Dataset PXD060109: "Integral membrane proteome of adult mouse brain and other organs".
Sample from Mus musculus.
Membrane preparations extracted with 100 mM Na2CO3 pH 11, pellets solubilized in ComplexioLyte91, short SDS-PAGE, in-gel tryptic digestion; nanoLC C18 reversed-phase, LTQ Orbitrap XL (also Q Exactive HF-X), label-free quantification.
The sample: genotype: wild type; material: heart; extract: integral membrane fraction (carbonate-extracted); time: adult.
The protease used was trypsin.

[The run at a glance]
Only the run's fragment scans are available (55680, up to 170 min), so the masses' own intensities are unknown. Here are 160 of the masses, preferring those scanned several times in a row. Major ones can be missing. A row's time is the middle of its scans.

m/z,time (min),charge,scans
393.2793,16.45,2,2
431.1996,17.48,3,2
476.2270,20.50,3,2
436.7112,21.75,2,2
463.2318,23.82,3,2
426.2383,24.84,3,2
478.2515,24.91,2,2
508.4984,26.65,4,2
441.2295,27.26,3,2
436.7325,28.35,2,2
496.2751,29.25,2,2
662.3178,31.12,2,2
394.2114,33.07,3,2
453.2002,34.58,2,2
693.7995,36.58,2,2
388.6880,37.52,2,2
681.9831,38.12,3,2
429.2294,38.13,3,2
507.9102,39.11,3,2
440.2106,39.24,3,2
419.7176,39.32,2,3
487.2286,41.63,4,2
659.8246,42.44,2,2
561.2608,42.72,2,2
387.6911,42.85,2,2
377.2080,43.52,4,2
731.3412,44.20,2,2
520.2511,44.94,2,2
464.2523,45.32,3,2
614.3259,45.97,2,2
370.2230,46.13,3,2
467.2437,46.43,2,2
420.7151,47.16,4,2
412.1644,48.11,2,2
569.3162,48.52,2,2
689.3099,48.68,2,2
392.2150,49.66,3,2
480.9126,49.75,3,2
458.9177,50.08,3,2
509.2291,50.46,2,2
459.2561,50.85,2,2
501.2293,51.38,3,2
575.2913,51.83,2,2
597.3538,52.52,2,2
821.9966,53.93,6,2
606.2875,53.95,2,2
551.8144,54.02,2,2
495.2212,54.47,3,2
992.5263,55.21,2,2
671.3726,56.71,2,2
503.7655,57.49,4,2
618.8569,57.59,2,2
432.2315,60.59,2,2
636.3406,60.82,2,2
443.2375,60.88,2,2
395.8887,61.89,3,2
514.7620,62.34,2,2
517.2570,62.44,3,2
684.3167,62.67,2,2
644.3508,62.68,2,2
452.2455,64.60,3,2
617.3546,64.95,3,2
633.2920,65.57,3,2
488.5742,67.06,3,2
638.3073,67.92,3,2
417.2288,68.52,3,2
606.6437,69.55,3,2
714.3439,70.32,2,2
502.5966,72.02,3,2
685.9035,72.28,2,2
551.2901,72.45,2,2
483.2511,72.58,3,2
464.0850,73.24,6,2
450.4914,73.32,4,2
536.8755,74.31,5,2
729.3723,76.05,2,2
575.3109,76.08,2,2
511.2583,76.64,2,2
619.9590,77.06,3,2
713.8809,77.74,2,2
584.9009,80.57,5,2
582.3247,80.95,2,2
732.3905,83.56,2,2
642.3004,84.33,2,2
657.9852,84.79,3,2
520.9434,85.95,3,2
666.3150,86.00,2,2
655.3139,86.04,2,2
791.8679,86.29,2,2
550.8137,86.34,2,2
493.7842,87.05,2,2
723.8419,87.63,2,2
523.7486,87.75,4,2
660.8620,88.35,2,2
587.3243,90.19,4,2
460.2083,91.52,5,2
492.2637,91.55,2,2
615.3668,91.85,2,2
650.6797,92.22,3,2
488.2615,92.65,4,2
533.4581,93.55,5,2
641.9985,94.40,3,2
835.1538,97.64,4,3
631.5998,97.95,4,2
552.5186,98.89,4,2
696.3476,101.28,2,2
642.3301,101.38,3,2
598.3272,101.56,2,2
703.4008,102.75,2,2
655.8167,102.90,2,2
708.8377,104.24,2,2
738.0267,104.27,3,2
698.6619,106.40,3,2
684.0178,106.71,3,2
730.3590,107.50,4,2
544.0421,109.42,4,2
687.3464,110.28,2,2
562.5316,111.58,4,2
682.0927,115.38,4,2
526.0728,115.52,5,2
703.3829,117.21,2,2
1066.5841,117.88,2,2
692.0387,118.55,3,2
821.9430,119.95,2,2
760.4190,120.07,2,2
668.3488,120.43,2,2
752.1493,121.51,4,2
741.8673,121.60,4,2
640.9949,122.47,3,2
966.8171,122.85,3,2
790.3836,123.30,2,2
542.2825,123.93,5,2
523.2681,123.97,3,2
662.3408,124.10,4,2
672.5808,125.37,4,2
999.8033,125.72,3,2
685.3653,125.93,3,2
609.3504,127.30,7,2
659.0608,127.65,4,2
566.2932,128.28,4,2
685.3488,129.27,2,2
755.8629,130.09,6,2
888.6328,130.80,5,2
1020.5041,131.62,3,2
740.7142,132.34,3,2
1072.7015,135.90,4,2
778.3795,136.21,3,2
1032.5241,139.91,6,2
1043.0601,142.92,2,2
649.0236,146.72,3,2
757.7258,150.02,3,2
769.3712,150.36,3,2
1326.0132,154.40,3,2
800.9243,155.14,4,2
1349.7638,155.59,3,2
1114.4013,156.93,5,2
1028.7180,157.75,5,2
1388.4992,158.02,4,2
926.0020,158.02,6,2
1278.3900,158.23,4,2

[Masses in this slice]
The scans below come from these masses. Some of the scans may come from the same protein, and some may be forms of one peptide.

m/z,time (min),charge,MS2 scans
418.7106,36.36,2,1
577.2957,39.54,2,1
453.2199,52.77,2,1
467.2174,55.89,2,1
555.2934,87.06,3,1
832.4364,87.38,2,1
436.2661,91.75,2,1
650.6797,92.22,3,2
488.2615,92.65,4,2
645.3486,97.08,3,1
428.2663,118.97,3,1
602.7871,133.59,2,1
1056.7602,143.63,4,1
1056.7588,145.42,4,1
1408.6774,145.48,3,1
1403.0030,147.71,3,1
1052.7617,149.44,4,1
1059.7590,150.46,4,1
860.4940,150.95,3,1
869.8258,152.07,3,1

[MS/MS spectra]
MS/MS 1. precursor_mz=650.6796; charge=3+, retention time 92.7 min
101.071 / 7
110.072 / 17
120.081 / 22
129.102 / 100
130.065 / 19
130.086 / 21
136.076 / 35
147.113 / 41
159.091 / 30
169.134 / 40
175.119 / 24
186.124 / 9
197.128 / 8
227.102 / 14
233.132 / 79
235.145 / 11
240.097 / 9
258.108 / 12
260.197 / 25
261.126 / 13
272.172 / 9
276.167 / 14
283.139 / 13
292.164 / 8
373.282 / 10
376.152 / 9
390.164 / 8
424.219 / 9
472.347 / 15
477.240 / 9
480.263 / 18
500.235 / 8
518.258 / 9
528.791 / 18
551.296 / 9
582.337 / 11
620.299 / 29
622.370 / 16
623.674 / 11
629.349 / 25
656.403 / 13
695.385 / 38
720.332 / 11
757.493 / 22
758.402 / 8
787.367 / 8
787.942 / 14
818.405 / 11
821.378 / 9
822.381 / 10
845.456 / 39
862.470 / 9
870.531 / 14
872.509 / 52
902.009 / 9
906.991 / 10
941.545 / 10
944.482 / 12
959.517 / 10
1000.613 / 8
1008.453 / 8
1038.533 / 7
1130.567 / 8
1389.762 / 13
Rank 1: M[Oxidation]IDGKPEYKN[Deamidated]GLDVLLK 0.99
Annotation: 129.102 [y1-H2O+]; 233.132 [a2+]; 872.509 [y8+]; 147.113 [y1+]; 845.456 [y15++]; 695.385 [y12++]; 136.076 [imm Y]; 629.349 [parent-CH4SO+++]; 260.197 [y2+]; 130.086 [y1-NH3+]; 472.347 [y4+]; 787.942 [y14++]; 227.102 [int(PE)]; 261.126 [b2+]; 1389.762 [y12+]; 582.337 [y10++]; 373.282 [y3+]; 376.152 [b3+]; 186.124 [int(GK)]; 518.258 [int(KPEY)]; 197.128 [b2-CH4SO+]; 390.164 [int(PEY)]; 787.367 [b7+]; 292.164 [int(YK)]; 1000.613 [y9+]

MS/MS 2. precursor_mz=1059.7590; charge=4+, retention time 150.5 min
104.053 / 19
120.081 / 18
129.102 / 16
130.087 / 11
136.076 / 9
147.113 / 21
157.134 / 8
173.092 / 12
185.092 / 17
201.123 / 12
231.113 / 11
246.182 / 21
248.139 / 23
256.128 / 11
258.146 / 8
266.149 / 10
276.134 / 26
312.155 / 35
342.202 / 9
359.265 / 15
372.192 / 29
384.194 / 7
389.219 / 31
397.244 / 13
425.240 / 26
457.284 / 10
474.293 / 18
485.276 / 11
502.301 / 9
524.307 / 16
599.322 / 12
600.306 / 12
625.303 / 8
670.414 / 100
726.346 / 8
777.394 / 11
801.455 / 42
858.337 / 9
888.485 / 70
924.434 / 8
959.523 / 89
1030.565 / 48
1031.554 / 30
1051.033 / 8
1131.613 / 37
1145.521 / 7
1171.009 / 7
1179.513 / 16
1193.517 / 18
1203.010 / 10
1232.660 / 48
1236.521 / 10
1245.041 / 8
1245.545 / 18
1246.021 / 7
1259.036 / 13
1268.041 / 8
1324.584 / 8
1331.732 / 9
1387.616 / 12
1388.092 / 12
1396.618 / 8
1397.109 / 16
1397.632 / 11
Rank 1: QFLLDSGYFSDNILC[Carbamidomethyl]HFC[Carbamidomethyl]AS[Formyl]MISGLVTTAASMPVDIVK 0.50 or QFLLDSGYFS[Formyl]DNILC[Carbamidomethyl]HFC[Carbamidomethyl]ASMISGLVTTAASMPVDIVK 0.15 or QFLLDS[Formyl]GYFSDNILC[Carbamidomethyl]HFC[Carbamidomethyl]ASMISGLVTTAASMPVDIVK 0.05 or QFLLDSGYFSDNILC[Carbamidomethyl]HFC[Carbamidomethyl]ASMIS[Formyl]GLVTTAASMPVDIVK 0.05
Annotation for the first candidate: 670.414 [y6+]; 959.523 [y9+]; 888.485 [y8+]; 1232.660 [y12+]; 1030.565 [y10+]; 801.455 [y7+]; 1131.613 [y11+]; 312.155 [int(PVD)]; 389.219 [b3+]; 372.192 [b3-NH3+]; 425.240 [int(PVDI)]; 276.134 [b2+]; 248.139 [a2+]; 147.113 [y1+]; 246.182 [y2+]; 104.053 [imm M]; 120.081 [imm F]; 474.293 [y4+]; 1193.517 [b20-H2O++]; 524.307 [int(PVDIV)]; 129.102 [y1-H2O+]; 1397.109 [b24++ isotope]; 359.265 [y3+]; 1259.036 [b21-H2O++]; 1388.092 [b24-NH3++]; 173.092 [int(TA)]; 201.123 [int(IS)]; 1387.616 [b12+]; 600.306 [b5-NH3+]; 599.322 [b5-H2O+]; 130.087 [y1-NH3+]; 485.276 [b4-NH3+]; 136.076 [imm Y]; 342.202 [int(LLD)]; 502.301 [b4+]; 1331.732 [y13+]; 1396.618 [b24++]; 1268.041 [b21++]; 258.146 [int(ISG)]; 1324.584 [b22++]

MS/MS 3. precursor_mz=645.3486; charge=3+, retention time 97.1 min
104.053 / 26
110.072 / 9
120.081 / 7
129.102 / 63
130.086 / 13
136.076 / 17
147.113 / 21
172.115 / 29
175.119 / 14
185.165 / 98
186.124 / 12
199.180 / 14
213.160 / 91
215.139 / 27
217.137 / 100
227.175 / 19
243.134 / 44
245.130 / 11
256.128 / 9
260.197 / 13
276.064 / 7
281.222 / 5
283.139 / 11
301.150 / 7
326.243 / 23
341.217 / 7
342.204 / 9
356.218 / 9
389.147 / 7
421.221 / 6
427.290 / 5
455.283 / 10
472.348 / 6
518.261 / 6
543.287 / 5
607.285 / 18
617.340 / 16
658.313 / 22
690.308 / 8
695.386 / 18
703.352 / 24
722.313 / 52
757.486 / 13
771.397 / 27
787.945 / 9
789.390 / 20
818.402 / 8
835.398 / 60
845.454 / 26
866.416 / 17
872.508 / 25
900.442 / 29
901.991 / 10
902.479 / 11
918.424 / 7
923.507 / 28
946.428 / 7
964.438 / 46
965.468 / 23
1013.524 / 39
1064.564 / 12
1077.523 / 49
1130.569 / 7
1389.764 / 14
Compared with scan 1, this peptide measures about 15.99 Da lighter. Shared peaks include that scan's y1+, y2+, y4+, y8+, y12+, y12++, y14++ and y15++. Moved by the same mass: scan 1's b2+ to 245.130.
Rank 1: MIDGKPEYKN[Deamidated]GLDVLLK 0.99
Annotation: 217.137 [a2+]; 129.102 [y1-H2O+]; 104.053 [imm M]; 845.454 [y15++]; 872.508 [y8+]; 326.243 [int(VLL)]; 147.113 [y1+]; 695.386 [y12++]; 136.076 [imm Y]; 1389.764 [y12+]; 260.197 [y2+]; 130.086 [y1-NH3+]; 757.486 [y7+]; 245.130 [b2+]; 901.991 [y16++]; 787.945 [y14++]; 690.308 [int(PEYKN[Deamidated]G)]; 301.150 [int(DGK)]; 518.261 [int(KPEY)]; 472.348 [y4+]

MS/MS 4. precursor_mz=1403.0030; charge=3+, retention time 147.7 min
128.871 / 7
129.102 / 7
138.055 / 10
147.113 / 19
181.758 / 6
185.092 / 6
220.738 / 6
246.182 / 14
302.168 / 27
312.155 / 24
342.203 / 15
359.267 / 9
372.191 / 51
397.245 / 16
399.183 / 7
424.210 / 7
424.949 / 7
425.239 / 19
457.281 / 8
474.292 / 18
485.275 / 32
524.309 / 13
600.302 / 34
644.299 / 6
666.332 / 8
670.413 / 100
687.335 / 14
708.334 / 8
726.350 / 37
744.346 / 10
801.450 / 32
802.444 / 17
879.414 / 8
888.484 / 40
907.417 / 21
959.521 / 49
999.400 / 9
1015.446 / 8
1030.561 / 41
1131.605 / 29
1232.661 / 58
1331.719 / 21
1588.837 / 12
Rank 1: [Gln->pyro-Glu]-QFLLDSGYFSDNILC[Carbamidomethyl]HFC[Carbamidomethyl]ASM[Oxidation]ISGLVTTAASMPVDIVK 0.99
Annotation: 670.413 [y6+]; 1232.661 [y12+]; 372.191 [b3+]; 959.521 [y9+]; 1030.561 [y10+]; 888.484 [y8+]; 726.350 [b7-H2O+]; 600.302 [b5+]; 485.275 [b4+]; 801.450 [y7+]; 1131.605 [y11+]; 312.155 [int(PVD)]; 907.417 [b8+]; 1331.719 [y13+]; 147.113 [y1+]; 425.239 [int(PVDI)]; 474.292 [y4+]; 342.203 [int(LLD)]; 687.335 [b6+]; 246.182 [y2+]; 524.309 [int(PVDIV)]; 359.267 [y3+]; 457.281 [a4+]; 129.102 [y1-H2O+]

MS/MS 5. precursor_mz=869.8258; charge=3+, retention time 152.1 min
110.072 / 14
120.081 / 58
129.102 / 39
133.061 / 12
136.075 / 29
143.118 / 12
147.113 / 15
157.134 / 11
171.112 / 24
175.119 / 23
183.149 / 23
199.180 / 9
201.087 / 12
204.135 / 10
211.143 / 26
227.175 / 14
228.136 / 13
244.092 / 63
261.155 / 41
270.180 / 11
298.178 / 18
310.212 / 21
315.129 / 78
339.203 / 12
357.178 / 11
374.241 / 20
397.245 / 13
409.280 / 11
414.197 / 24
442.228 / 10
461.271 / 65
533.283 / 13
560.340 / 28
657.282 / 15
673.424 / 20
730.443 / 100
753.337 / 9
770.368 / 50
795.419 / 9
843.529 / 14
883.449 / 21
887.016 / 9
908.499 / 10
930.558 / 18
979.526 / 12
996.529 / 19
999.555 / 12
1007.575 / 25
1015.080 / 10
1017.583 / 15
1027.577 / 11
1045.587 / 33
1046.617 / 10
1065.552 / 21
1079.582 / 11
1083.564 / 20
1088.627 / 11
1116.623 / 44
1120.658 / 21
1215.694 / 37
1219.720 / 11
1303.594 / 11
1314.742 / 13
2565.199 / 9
Rank 1: DQAVENILLSPLVVAS[Formyl]SLGLVSLGGK 0.90
Annotation: 730.443 [y8+]; 315.129 [b3+]; 461.271 [y5+]; 244.092 [b2+]; 770.368 [b7+]; 1116.623 [y12+]; 261.155 [y3+]; 129.102 [y1-H2O+]; 1215.694 [y13+]; 1045.587 [y11+]; 560.340 [y6+]; 211.143 [int(PL)]; 414.197 [b4+]; 171.112 [int(AV)]; 183.149 [int(PL-CO)]; 883.449 [b8+]; 310.212 [int(PLV)]; 1065.552 [b10-H2O+]; 1083.564 [b10+]; 673.424 [y7+]; 374.241 [y4+]; 996.529 [b9+]; 930.558 [y10+]; 298.178 [int(LSP)]; 657.282 [b6+]; 147.113 [y1+]; 227.175 [int(IL)]; 843.529 [y9+]; 397.245 [int(SPLV)]; 228.136 [int(NI)]; 143.118 [int(AV-CO)]; 357.178 [int(ENI)]; 1088.627 [y22-H2O++]; 270.180 [int(VVA)]; 409.280 [int(PLVV)]; 1027.577 [y11-H2O+]; 204.135 [y2+]; 199.180 [int(IL-CO)]; 753.337 [b7-NH3+]

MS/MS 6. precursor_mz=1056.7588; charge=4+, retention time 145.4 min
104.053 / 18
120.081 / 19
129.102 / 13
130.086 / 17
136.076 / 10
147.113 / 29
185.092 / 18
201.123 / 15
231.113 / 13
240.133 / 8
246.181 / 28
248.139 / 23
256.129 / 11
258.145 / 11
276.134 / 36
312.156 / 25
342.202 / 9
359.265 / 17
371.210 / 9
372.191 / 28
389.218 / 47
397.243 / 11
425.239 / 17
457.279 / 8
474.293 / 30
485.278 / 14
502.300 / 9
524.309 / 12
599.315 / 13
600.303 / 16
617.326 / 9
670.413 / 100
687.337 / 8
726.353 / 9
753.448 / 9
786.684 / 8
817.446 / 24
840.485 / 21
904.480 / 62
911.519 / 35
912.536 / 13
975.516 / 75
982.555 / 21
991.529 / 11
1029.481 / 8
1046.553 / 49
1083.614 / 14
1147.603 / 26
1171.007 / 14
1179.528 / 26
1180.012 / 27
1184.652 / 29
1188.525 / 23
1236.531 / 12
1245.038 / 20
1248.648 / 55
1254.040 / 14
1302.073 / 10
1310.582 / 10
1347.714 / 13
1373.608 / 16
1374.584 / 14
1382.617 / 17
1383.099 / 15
Compared with scan 4, the neutral mass is about 17.02 Da heavier. Recurring here: that scan's y1+, y2+, y3+, y4+ and y6+. Shifted by that mass: scan 4's b3+ to 389.218, b4+ to 502.300, b5+ to 617.326.
Rank 1: QFLLDSGYFSDNILC[Carbamidomethyl]HFC[Carbamidomethyl]ASMISGLVTTAASM[Oxidation]PVDIVK 0.99
Annotation: 670.413 [y6+]; 975.516 [y9+]; 904.480 [y8+]; 1248.648 [y12+]; 1046.553 [y10+]; 389.218 [b3+]; 276.134 [b2+]; 911.519 [y9-CH4SO+]; 474.293 [y4+]; 1184.652 [y12-CH4SO+]; 147.113 [y1+]; 246.181 [y2+]; 372.191 [b3-NH3+]; 1180.012 [b20-NH3++]; 1179.528 [b20-H2O++]; 1147.603 [y11+]; 312.156 [int(PVD)]; 817.446 [y7+]; 248.139 [a2+]; 1188.525 [b20++]; 840.485 [y8-CH4SO+]; 982.555 [y10-CH4SO+]; 1245.038 [b21-H2O++]; 120.081 [imm F]; 104.053 [imm M]; 359.265 [y3+]; 425.239 [int(PVDI)]; 130.086 [y1-NH3+]; 1382.617 [b24++]; 1373.608 [b24-H2O++]; 600.303 [b5-NH3+]; 201.123 [int(IS)]; 1254.040 [b21++]; 485.278 [b4-NH3+]; 129.102 [y1-H2O+]; 1347.714 [y13+]; 599.315 [b5-H2O+]; 524.309 [int(PVDIV)]; 258.145 [int(ISG)]; 1310.582 [b22++]; 136.076 [imm Y]; 1302.073 [b22-NH3++]; 342.202 [int(LLD)]; 617.326 [b5+]; 753.448 [y7-CH4SO+]; 371.210 [b3-H2O+]; 502.300 [b4+]; 1029.481 [b17++]; 687.337 [b6-NH3+]; 240.133 [int(ISG-H2O)]

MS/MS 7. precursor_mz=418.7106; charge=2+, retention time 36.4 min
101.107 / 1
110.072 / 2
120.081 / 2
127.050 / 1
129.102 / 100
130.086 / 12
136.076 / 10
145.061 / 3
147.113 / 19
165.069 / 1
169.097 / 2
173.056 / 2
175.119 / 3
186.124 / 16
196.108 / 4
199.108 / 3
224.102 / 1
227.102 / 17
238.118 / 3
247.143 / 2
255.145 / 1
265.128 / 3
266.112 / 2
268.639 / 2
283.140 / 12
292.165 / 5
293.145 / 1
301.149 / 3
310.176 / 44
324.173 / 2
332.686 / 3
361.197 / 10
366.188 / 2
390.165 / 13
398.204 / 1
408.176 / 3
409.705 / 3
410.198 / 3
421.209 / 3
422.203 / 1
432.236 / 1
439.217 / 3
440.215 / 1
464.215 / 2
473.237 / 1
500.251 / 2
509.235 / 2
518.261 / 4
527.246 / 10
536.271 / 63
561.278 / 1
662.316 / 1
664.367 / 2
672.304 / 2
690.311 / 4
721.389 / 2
Rank 1: DGKPEYK 0.99
Annotation: 129.102 [y1-H2O+]; 536.271 [y4+]; 310.176 [y2+]; 147.113 [y1+]; 227.102 [int(PE)]; 186.124 [int(GK)]; 390.165 [int(PEY)]; 283.140 [b3-H2O+]; 130.086 [y1-NH3+]; 361.197 [y6++]; 527.246 [b5+]; 136.076 [imm Y]; 292.165 [y2-H2O+]; 690.311 [b6+]; 518.261 [y4-H2O+]; 332.686 [y5++]; 421.209 [y3-H2O+]; 410.198 [parent-NH3++]; 439.217 [y3+]; 301.149 [b3+]; 199.108 [int(PE-CO)]; 409.705 [parent-H2O++]; 145.061 [a2+]; 664.367 [y5+]; 721.389 [y6+]; 509.235 [b5-H2O+]; 324.173 [y5-NH3++]; 672.304 [b6-H2O+]; 268.639 [y4++]; 173.056 [b2+]; 398.204 [b4+]; 662.316 [a6+]; 101.107 [imm K]

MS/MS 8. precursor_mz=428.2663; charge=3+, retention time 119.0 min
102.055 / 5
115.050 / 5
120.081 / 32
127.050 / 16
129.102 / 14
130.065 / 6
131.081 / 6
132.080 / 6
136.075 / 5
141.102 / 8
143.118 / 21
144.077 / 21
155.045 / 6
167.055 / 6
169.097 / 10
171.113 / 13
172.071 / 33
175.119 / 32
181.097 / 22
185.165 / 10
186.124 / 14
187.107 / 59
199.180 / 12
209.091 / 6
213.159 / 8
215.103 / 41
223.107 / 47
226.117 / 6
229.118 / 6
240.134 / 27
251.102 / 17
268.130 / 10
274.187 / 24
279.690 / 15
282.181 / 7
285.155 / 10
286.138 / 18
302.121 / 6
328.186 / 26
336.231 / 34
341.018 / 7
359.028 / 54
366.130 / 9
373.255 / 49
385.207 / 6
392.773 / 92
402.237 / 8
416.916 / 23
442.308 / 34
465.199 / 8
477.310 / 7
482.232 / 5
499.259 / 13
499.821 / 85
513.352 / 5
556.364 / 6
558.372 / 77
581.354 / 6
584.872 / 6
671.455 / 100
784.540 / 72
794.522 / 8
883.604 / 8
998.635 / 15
Rank 1: NGLDVLLK[Carbamidomethyl]VVR 0.90
Annotation: 671.455 [y5+]; 392.773 [y6++]; 499.821 [y8++]; 558.372 [y4+]; 784.540 [y6+]; 187.107 [int(DV-CO)]; 373.255 [y3+]; 215.103 [int(DV)]; 336.231 [y5++]; 442.308 [y7++]; 172.071 [b2+]; 175.119 [y1+]; 328.186 [int(LDV)]; 274.187 [y2+]; 144.077 [a2+]; 143.118 [int(GL-CO)]; 286.138 [int(GLD)]; 998.635 [y8+]; 279.690 [y4++]; 171.113 [int(GL)]; 268.130 [b3-NH3+]; 185.165 [int(VL-CO)]; 285.155 [b3+]; 883.604 [y7+]; 213.159 [int(VL)]; 584.872 [y10++]; 155.045 [b2-NH3+]; 229.118 [int(LD)]; 556.364 [y9++]; 385.207 [int(GLDV)]

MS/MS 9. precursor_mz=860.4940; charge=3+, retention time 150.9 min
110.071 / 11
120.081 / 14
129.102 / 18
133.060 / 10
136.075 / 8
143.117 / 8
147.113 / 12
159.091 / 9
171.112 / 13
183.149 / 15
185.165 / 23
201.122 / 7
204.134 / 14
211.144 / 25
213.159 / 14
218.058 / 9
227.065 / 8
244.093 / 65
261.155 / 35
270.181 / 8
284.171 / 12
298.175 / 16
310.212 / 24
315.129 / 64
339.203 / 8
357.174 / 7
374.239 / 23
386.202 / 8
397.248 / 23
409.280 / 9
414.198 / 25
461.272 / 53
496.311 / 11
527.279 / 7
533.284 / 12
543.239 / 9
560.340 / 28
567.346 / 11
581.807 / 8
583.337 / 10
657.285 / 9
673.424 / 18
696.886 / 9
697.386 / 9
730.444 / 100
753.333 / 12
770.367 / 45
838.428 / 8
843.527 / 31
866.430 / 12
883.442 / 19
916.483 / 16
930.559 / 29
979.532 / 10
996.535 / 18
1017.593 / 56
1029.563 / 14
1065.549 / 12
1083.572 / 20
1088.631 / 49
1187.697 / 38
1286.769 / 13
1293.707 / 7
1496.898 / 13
Relative to scan 5, the neutral mass is about 28.00 Da lighter. Shared peaks include that scan's y3+, y4+, y5+, y6+, y7+, y8+, y9+ and y10+. Moved by the same mass: that scan's y11+ to 1017.593, y12+ to 1088.631, y13+ to 1187.697.
Rank 1: DQAVENILLSPLVVASSLGLVSLGGK 0.99
Annotation: 730.444 [y8+]; 244.093 [b2+]; 315.129 [b3+]; 1017.593 [y11+]; 461.272 [y5+]; 1088.631 [y12+]; 770.367 [b7+]; 1187.697 [y13+]; 261.155 [y3+]; 843.527 [y9+]; 930.559 [y10+]; 560.340 [y6+]; 414.198 [b4+]; 211.144 [int(PL)]; 310.212 [int(PLV)]; 374.239 [y4+]; 185.165 [int(LV-CO)]; 1083.572 [b10+]; 673.424 [y7+]; 996.535 [b9+]; 129.102 [y1-H2O+]; 298.175 [int(LSP)]; 183.149 [int(PL-CO)]; 213.159 [int(LV)]; 204.134 [y2+]; 171.112 [int(AV)]; 1286.769 [y14+]; 1496.898 [y16+]; 753.333 [b7-NH3+]; 866.430 [b8-NH3+]; 1065.549 [b10-H2O+]; 147.113 [y1+]; 567.346 [int(PLVVAS)]; 657.285 [b6+]; 409.280 [int(PLVV)]; 543.239 [b5+]; 386.202 [a4+]; 143.117 [int(AV-CO)]; 227.065 [b2-NH3+]; 270.181 [int(VVA)]; 1293.707 [b12+]; 357.174 [int(ENI)]; 201.122 [int(LS)]

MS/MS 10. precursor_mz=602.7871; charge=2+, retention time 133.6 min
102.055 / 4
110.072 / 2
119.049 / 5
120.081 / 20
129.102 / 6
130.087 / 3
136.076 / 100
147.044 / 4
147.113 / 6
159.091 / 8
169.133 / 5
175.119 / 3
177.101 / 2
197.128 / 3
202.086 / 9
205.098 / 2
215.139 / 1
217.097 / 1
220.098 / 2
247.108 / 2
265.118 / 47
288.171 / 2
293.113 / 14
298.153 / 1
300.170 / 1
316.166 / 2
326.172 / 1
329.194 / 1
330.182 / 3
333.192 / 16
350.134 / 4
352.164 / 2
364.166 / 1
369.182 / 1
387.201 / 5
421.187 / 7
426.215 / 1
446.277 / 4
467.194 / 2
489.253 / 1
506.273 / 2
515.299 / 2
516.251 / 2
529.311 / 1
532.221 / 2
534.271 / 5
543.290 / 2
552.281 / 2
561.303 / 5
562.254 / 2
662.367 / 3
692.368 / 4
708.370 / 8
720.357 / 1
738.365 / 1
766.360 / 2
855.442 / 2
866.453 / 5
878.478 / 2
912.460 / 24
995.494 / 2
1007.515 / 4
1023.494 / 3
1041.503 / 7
Rank 1: YEGFFS[Formyl]LWK 0.90
Annotation: 136.076 [imm Y]; 265.118 [a2+]; 912.460 [y7+]; 120.081 [imm F]; 333.192 [y2+]; 293.113 [b2+]; 159.091 [imm W]; 708.370 [y5+]; 1041.503 [y8+]; 129.102 [y1-H2O+]; 147.113 [y1+]; 561.303 [y4+]; 102.055 [imm E]; 350.134 [b3+]; 446.277 [y3+]; 130.087 [y1-NH3+]; 1023.494 [y8-H2O+]; 316.166 [y2-NH3+]; 177.101 [int(GF-CO)]; 352.164 [int(GFF)]; 855.442 [y6+]; 205.098 [int(GF)]; 543.290 [y4-H2O+]; 467.194 [int(GFFS[Formyl])]; 300.170 [int(LW)]

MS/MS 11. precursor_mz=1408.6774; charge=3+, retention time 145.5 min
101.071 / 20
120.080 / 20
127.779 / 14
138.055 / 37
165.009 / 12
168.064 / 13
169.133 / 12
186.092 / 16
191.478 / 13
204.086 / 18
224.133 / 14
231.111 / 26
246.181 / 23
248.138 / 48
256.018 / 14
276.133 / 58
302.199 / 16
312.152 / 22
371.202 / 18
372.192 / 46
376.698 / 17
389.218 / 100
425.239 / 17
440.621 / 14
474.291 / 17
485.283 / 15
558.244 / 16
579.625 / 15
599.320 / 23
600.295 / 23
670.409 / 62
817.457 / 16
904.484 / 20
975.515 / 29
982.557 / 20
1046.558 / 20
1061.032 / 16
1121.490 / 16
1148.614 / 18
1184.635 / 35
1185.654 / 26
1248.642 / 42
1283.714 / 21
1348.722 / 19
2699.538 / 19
The same neutral mass as scan 6, in a different charge state and at about the same time. Recurring here: that scan's y2+, y4+, y6+, y7+, y8+, y9+, y10+ and y12+.
Rank 1: QFLLDSGYFSDNILC[Carbamidomethyl]HFC[Carbamidomethyl]ASMISGLVTTAASM[Oxidation]PVDIVK 0.90
Annotation: 389.218 [b3+]; 670.409 [y6+]; 276.133 [b2+]; 248.138 [a2+]; 372.192 [b3-NH3+]; 1248.642 [y12+]; 975.515 [y9+]; 246.181 [y2+]; 599.320 [b5-H2O+]; 600.295 [b5-NH3+]; 1283.714 [y13-CH4SO+]; 904.484 [y8+]; 982.557 [y10-CH4SO+]; 101.071 [a1+]; 1046.558 [y10+]; 120.080 [imm F]; 371.202 [b3-H2O+]; 474.291 [y4+]; 425.239 [int(PVDI)]; 817.457 [y7+]; 558.244 [int(LC[Carbamidomethyl]HF)]; 485.283 [b4-NH3+]

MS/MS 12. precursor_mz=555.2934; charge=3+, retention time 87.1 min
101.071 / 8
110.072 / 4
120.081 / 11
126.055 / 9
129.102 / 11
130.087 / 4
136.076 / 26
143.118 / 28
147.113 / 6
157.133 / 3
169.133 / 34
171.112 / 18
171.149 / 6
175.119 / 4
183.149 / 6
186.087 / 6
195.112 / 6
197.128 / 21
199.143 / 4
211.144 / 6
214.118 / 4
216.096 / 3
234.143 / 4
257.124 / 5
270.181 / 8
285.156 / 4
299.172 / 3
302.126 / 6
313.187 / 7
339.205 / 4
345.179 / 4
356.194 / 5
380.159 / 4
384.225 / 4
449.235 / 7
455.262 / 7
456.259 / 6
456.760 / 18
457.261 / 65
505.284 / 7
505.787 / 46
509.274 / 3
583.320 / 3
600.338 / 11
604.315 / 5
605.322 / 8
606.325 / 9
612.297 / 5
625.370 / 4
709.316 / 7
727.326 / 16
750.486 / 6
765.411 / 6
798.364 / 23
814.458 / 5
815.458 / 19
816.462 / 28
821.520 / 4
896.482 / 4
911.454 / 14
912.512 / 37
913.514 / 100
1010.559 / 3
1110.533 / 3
Rank 1: AVVVNAAQLAS[Formyl]YSQSK 0.90
Annotation: 143.118 [a2+]; 136.076 [imm Y]; 798.364 [y7+]; 171.112 [b2+]; 727.326 [y6+]; 911.454 [y8+]; 129.102 [y1-H2O+]; 101.071 [imm Q]; 270.181 [b3+]; 449.235 [y4+]; 709.316 [y6-H2O+]; 313.187 [int(VVN)]; 147.113 [y1+]; 356.194 [int(VNAA)]; 612.297 [y5+]; 257.124 [int(NAA)]; 384.225 [int(VVNA)]; 345.179 [y3-NH3+]; 130.087 [y1-NH3+]; 234.143 [y2+]; 285.156 [int(VNA)]; 625.370 [b7+]; 1110.533 [y10+]

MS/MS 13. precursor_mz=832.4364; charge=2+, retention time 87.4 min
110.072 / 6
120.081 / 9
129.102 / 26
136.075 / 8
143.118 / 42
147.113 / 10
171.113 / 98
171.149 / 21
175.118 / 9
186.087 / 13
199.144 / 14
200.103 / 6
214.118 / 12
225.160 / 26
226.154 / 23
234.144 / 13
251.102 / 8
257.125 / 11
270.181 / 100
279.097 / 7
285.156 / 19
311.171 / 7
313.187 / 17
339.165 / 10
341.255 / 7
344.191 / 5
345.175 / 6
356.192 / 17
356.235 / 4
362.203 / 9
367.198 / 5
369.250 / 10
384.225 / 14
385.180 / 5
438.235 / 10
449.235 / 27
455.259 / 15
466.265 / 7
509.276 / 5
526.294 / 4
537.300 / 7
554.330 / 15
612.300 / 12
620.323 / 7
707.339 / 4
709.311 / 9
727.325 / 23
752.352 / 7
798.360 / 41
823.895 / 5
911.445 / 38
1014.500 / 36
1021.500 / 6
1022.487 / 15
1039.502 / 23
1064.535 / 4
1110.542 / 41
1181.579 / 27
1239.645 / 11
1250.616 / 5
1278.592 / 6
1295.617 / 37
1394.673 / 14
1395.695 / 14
The same neutral mass as scan 12, at another charge and at about the same time. Recurring here: that scan's y1+, y2+, y4+, y5+, y6+, y7+, y8+ and y10+.
Rank 1: AVVVNAAQLAS[Formyl]YSQSK 0.90
Annotation: 270.181 [b3+]; 171.113 [b2+]; 143.118 [a2+]; 1110.542 [y10+]; 798.360 [y7+]; 911.445 [y8+]; 1295.617 [y12+]; 449.235 [y4+]; 1181.579 [y11+]; 129.102 [y1-H2O+]; 1039.502 [y9+]; 727.325 [y6+]; 171.149 [int(VV-CO)]; 285.156 [int(VNA)]; 313.187 [int(VVN)]; 356.192 [int(VNAA)]; 554.330 [b6+]; 1022.487 [y9-NH3+]; 199.144 [int(VV)]; 384.225 [int(VVNA)]; 186.087 [int(NA)]; 234.144 [y2+]; 612.300 [y5+]; 214.118 [int(VN)]; 257.125 [int(NAA)]; 147.113 [y1+]; 369.250 [b4+]; 362.203 [y3+]; 709.311 [y6-H2O+]; 136.075 [imm Y]; 251.102 [int(YS)]; 279.097 [int(S[Formyl]Y)]; 537.300 [b6-NH3+]; 341.255 [a4+]; 466.265 [b5-NH3+]; 1278.592 [y12-NH3+]; 345.175 [y3-NH3+]; 200.103 [int(AQ)]; 1021.500 [y9-H2O+]; 385.180 [int(NAAQ)]; 344.191 [y3-H2O+]

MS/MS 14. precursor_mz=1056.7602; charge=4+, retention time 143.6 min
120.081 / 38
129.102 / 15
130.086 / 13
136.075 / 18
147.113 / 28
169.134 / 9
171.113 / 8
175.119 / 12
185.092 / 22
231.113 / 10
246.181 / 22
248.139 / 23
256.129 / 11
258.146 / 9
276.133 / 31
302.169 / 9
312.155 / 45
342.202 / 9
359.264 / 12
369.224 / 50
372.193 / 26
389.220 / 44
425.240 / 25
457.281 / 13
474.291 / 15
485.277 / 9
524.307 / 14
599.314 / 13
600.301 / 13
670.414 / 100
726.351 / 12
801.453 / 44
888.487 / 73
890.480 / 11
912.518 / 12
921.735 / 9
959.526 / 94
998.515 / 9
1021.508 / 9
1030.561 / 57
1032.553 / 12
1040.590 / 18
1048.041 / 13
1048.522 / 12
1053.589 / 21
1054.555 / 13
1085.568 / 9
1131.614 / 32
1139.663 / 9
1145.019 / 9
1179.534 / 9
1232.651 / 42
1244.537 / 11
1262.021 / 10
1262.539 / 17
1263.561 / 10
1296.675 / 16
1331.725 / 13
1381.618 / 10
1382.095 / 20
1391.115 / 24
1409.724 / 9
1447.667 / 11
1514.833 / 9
Same neutral mass as scan 11, at another charge, but 2 min earlier. A modification may sit on another residue here, which would move the fragments between the two sites. The peaks in common include scan 11's b2+, b3+, y2+, y4+ and y6+.
Rank 1: QFLLDSGYFSDNILC[Carbamidomethyl]HFC[Carbamidomethyl]ASM[Oxidation]ISGLVTTAASMPVDIVK 0.90
Annotation: 670.414 [y6+]; 959.526 [y9+]; 888.487 [y8+]; 1030.561 [y10+]; 312.155 [int(PVD)]; 389.220 [b3+]; 801.453 [y7+]; 1232.651 [y12+]; 120.081 [imm F]; 1131.614 [y11+]; 276.133 [b2+]; 147.113 [y1+]; 372.193 [b3-NH3+]; 425.240 [int(PVDI)]; 248.139 [a2+]; 246.181 [y2+]; 1382.095 [b24-NH3++]; 136.075 [imm Y]; 129.102 [y1-H2O+]; 474.291 [y4+]; 524.307 [int(PVDIV)]; 1331.725 [y13+]; 130.086 [y1-NH3+]; 600.301 [b5-NH3+]; 599.314 [b5-H2O+]; 359.264 [y3+]; 1381.618 [b24-H2O++]; 1179.534 [b20-H2O++]; 258.146 [int(ISG)]; 342.202 [int(LLD)]; 485.277 [b4-NH3+]; 302.169 [int(VTT)]; 1145.019 [b19++]; 171.113 [int(GL)]

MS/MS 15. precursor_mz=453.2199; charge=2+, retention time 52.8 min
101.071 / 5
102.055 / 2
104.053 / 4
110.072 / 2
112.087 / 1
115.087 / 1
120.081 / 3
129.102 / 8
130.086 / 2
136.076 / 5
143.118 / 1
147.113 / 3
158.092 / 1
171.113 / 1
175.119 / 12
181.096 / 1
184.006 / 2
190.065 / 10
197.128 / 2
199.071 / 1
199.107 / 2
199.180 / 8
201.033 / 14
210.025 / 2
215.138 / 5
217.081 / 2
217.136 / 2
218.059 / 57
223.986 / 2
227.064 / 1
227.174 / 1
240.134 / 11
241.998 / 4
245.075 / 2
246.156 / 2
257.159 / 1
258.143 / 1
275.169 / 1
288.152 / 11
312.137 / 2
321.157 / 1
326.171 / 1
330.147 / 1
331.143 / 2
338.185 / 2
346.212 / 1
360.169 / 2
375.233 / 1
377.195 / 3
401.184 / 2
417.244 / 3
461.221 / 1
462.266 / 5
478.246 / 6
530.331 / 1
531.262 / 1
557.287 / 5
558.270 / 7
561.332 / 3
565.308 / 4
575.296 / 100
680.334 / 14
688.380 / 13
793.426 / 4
Rank 1: GC[Carbamidomethyl]IPTMAR 0.99
Annotation: 575.296 [y5+]; 218.059 [b2+]; 688.380 [y6+]; 175.119 [y1+]; 288.152 [y5++]; 190.065 [a2+]; 558.270 [y5-NH3+]; 478.246 [y4+]; 557.287 [y5-H2O+]; 104.053 [imm M]; 377.195 [y3+]; 199.107 [int(PT)]; 401.184 [int(PTMA)]; 331.143 [b3+]; 360.169 [y3-NH3+]; 246.156 [y2+]; 312.137 [int(PTM-H2O)]; 158.092 [y1-NH3+]; 181.096 [int(PT-H2O)]; 171.113 [int(PT-CO)]; 330.147 [int(PTM)]; 112.087 [imm R-NH3]; 461.221 [y4-NH3+]

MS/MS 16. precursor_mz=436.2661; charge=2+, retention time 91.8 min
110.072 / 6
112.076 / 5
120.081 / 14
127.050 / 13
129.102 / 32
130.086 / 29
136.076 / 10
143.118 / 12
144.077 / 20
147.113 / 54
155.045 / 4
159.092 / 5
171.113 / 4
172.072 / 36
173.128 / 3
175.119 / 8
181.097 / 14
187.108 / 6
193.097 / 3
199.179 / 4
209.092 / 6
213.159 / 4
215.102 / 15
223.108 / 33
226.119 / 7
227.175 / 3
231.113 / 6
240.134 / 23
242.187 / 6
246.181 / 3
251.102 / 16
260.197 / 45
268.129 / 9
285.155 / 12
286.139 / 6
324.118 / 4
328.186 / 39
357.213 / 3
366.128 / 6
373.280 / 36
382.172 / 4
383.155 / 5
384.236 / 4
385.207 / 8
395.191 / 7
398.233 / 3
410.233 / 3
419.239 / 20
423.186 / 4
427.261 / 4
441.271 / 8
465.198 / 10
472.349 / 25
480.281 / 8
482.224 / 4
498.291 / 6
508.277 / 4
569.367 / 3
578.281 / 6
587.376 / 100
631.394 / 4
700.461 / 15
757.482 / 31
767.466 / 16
Relative to scan 8, the neutral mass is about 411.26 Da lighter. Shared peaks include that scan's b2+ and b3+. Moved by the same mass: scan 8's y4+ to 147.113 (y1+ here), y5+ to 260.197 (y2+ here), y6+ to 373.280 (y3+ here), y7+ to 472.349 (y4+ here), y8+ to 587.376 (y5+ here).
Rank 1: NGLDVLLK 0.99
Annotation: 587.376 [y5+]; 147.113 [y1+]; 260.197 [y2+]; 328.186 [int(LDV)]; 373.280 [y3+]; 172.072 [b2+]; 129.102 [y1-H2O+]; 757.482 [y7+]; 130.086 [y1-NH3+]; 472.349 [y4+]; 144.077 [a2+]; 700.461 [y6+]; 215.102 [int(DV)]; 143.118 [int(GL-CO)]; 285.155 [b3+]; 268.129 [b3-NH3+]; 441.271 [int(LDVL)]; 385.207 [int(GLDV)]; 286.139 [int(GLD)]; 242.187 [y2-H2O+]; 187.108 [int(DV-CO)]; 383.155 [b4-NH3+]; 199.179 [int(LL-CO)]; 213.159 [int(VL)]; 155.045 [b2-NH3+]; 171.113 [int(GL)]; 427.261 [parent-H2O++]; 382.172 [b4-H2O+]; 482.224 [b5-NH3+]; 227.175 [int(LL)]; 569.367 [y5-H2O+]

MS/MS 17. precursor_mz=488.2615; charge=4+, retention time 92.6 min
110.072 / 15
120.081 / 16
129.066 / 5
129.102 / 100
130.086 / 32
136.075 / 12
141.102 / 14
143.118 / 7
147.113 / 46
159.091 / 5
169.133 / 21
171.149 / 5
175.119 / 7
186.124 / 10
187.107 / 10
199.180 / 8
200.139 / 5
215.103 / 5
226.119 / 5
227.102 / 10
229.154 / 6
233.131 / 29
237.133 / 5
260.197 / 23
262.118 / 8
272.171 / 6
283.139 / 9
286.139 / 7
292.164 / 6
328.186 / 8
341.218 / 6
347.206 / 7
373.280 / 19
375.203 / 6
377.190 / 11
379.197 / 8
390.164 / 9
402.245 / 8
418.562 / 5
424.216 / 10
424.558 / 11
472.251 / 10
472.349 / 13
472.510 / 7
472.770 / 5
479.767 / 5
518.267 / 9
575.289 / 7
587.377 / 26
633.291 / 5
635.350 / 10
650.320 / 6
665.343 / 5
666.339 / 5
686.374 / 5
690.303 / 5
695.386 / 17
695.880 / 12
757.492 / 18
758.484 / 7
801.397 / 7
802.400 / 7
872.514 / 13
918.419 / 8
The same neutral mass as scan 1, in a different charge state and at about the same time. The peaks in common include scan 1's y1+, y2+, y3+, y4+, y8+ and y12++.
Rank 1: M[Oxidation]IDGKPEYKN[Deamidated]GLDVLLK 0.98
Annotation: 129.102 [y1-H2O+]; 147.113 [y1+]; 130.086 [y1-NH3+]; 233.131 [a2+]; 587.377 [y5+]; 260.197 [y2+]; 373.280 [y3+]; 757.492 [y7+]; 695.386 [y12++]; 872.514 [y8+]; 472.349 [y4+]; 136.075 [imm Y]; 390.164 [int(PEY)]; 328.186 [int(LDV)]; 286.139 [int(IDG)]; 633.291 [int(PEYKN[Deamidated])]; 686.374 [y12-H2O++]

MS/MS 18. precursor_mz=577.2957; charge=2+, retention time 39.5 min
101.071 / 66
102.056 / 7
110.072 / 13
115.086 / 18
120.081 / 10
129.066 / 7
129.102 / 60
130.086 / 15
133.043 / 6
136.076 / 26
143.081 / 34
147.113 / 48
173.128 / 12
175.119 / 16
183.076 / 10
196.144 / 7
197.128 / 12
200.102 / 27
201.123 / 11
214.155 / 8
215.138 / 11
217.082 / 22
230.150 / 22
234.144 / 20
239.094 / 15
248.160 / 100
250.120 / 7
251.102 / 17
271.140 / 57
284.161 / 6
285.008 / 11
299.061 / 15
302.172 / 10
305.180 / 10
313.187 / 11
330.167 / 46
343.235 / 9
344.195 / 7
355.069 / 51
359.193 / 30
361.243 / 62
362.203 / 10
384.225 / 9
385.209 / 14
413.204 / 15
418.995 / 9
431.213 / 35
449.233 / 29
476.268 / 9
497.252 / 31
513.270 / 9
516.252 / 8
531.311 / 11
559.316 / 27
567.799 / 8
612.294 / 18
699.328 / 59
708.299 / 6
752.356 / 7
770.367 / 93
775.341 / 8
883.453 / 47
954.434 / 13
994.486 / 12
Against scan 13, this peptide measures about 510.28 Da lighter. Shared peaks include that scan's y1+, y2+, y3+, y4+ and y5+.
Rank 1: AAQLASYSQSK 0.99
Annotation: 770.367 [y7+]; 101.071 [imm Q]; 129.102 [y1-H2O+]; 699.328 [y6+]; 271.140 [b3+]; 147.113 [y1+]; 883.453 [y8+]; 143.081 [b2+]; 497.252 [y9-H2O++]; 449.233 [y4+]; 136.076 [imm Y]; 234.144 [y2+]; 612.294 [y5+]; 115.086 [a2+]; 130.086 [y1-NH3+]; 994.486 [y9-NH3+]; 313.187 [int(AQL)]; 362.203 [y3+]; 384.225 [b4+]; 752.356 [y7-H2O+]; 344.195 [y3-H2O+]

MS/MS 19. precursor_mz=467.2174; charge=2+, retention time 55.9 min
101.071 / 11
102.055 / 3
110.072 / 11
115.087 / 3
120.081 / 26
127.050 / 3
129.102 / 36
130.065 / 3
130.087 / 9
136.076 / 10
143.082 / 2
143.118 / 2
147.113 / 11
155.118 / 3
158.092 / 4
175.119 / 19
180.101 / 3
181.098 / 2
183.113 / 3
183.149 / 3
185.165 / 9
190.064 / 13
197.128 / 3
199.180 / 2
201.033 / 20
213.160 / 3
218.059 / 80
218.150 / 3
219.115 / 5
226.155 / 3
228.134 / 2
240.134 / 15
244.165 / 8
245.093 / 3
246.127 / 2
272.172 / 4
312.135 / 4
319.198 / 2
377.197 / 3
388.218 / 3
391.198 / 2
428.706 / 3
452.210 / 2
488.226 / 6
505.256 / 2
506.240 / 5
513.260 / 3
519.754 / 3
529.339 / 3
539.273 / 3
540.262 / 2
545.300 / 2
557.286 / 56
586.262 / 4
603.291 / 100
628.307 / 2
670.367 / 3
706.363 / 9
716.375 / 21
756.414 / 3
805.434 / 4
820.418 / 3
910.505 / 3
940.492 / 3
Against scan 15, this peptide measures about 28.00 Da heavier. Recurring here: that scan's b2+, y1+ and y3+. Shifted by that mass: that scan's y4+ to 506.240, y5+ to 603.291, y6+ to 716.375.
Rank 1: GC[Carbamidomethyl]IPT[Formyl]MAR 0.90
Annotation: 603.291 [y5+]; 218.059 [b2+]; 716.375 [y6+]; 175.119 [y1+]; 190.064 [a2+]; 488.226 [y4-H2O+]; 506.240 [y4+]; 586.262 [y5-NH3+]; 158.092 [y1-NH3+]; 377.197 [y3+]

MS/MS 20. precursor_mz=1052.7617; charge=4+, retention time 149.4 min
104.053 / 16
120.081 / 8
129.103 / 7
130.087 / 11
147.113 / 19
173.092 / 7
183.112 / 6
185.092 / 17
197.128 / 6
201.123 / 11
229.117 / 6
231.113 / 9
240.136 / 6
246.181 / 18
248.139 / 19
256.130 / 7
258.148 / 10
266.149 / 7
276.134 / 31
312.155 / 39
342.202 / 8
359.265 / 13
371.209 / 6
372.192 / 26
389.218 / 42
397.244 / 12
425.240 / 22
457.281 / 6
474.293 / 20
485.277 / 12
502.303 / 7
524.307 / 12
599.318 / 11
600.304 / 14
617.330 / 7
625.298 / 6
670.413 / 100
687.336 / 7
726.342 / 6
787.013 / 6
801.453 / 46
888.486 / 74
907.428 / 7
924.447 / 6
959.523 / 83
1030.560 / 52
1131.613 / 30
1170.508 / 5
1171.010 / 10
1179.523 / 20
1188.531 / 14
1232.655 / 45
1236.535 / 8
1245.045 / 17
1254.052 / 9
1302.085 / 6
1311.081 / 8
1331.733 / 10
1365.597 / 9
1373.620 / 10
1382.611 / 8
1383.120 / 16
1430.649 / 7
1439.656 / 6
Against scan 6, the neutral mass is about 15.99 Da lighter. Recurring here: scan 6's b20++, b21++, b24++, y1+, y2+, y3+, y4+ and y6+. Moved by the same mass: scan 6's y7+ to 801.453, y8+ to 888.486, y9+ to 959.523, y10+ to 1030.560, y11+ to 1131.613.
Rank 1: QFLLDSGYFSDNILC[Carbamidomethyl]HFC[Carbamidomethyl]ASMISGLVTTAASMPVDIVK 0.99
Annotation: 670.413 [y6+]; 959.523 [y9+]; 888.486 [y8+]; 1030.560 [y10+]; 801.453 [y7+]; 1232.655 [y12+]; 389.218 [b3+]; 312.155 [int(PVD)]; 276.134 [b2+]; 1131.613 [y11+]; 372.192 [b3-NH3+]; 425.240 [int(PVDI)]; 474.293 [y4+]; 1179.523 [b20-H2O++]; 248.139 [a2+]; 147.113 [y1+]; 246.181 [y2+]; 1245.045 [b21-H2O++]; 1383.120 [b24++ isotope]; 104.053 [imm M]; 600.304 [b5-NH3+]; 1188.531 [b20++]; 359.265 [y3+]; 485.277 [b4-NH3+]; 524.307 [int(PVDIV)]; 599.318 [b5-H2O+]; 201.123 [int(IS)]; 130.087 [y1-NH3+]; 1373.620 [b24-H2O++]; 1331.733 [y13+]; 1254.052 [b21++]; 120.081 [imm F]; 1382.611 [b24++]; 342.202 [int(LLD)]; 907.428 [b8-NH3+]; 1430.649 [b25-NH3++]; 502.303 [b4+]; 129.103 [y1-H2O+]; 687.336 [b6-NH3+]; 173.092 [int(TA)]; 617.330 [b5+]; 1302.085 [b22-NH3++]; 924.447 [b8+]; 371.209 [b3-H2O+]; 183.112 [int(IS-H2O)]; 197.128 [int(PV)]; 229.117 [int(LD)]

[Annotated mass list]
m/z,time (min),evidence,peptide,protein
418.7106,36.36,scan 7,DGKPEYK,Slc25a11
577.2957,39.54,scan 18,AAQLASYSQSK,Slc25a11
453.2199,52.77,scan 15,GC[Carbamidomethyl]IPTMAR,Slc25a11
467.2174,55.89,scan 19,GC[Carbamidomethyl]IPT[Formyl]MAR,Slc25a11
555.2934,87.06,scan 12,AVVVNAAQLAS[Formyl]YSQSK,Slc25a11
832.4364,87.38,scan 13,AVVVNAAQLAS[Formyl]YSQSK,Slc25a11
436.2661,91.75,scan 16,NGLDVLLK,Slc25a11
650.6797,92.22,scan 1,M[Oxidation]IDGKPEYKN[Deamidated]GLDVLLK,Slc25a11
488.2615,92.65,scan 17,M[Oxidation]IDGKPEYKN[Deamidated]GLDVLLK,Slc25a11
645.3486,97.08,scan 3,MIDGKPEYKN[Deamidated]GLDVLLK,Slc25a11
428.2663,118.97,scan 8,NGLDVLLK[Carbamidomethyl]VVR,Slc25a11
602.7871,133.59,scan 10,YEGFFS[Formyl]LWK,Slc25a11
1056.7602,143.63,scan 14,QFLLDSGYFSDNILC[Carbamidomethyl]HFC[Carbamidomethyl]ASM[Oxidation]ISGLVTTAASMPVDIVK,Slc25a11
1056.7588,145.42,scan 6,QFLLDSGYFSDNILC[Carbamidomethyl]HFC[Carbamidomethyl]ASMISGLVTTAASM[Oxidation]PVDIVK,Slc25a11
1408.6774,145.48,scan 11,QFLLDSGYFSDNILC[Carbamidomethyl]HFC[Carbamidomethyl]ASMISGLVTTAASM[Oxidation]PVDIVK,Slc25a11
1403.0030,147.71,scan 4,[Gln->pyro-Glu]-QFLLDSGYFSDNILC[Carbamidomethyl]HFC[Carbamidomethyl]ASM[Oxidation]ISGLVTTAASMPVDIVK,Slc25a11
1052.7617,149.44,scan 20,QFLLDSGYFSDNILC[Carbamidomethyl]HFC[Carbamidomethyl]ASMISGLVTTAASMPVDIVK,Slc25a11
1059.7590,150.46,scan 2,QFLLDSGYFSDNILC[Carbamidomethyl]HFC[Carbamidomethyl]AS[Formyl]MISGLVTTAASMPVDIVK (uncertain),"Slc25a11, if the peptide is right"
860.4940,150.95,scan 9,DQAVENILLSPLVVASSLGLVSLGGK,Serpinh1
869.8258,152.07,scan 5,DQAVENILLSPLVVAS[Formyl]SLGLVSLGGK,Serpinh1

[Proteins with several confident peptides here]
- Scans 1, 3, 4, 6, 7, 8, 10, 11, 12, 13, 14, 15, 16, 17, 18, 19 and 20: 9 peptides of Mitochondrial 2-oxoglutarate/malate carrier protein (Slc25a11, Q9CR62). These scans cover residues 183-244 and 252-280 of its 314 residues. Scan 2 may belong here too.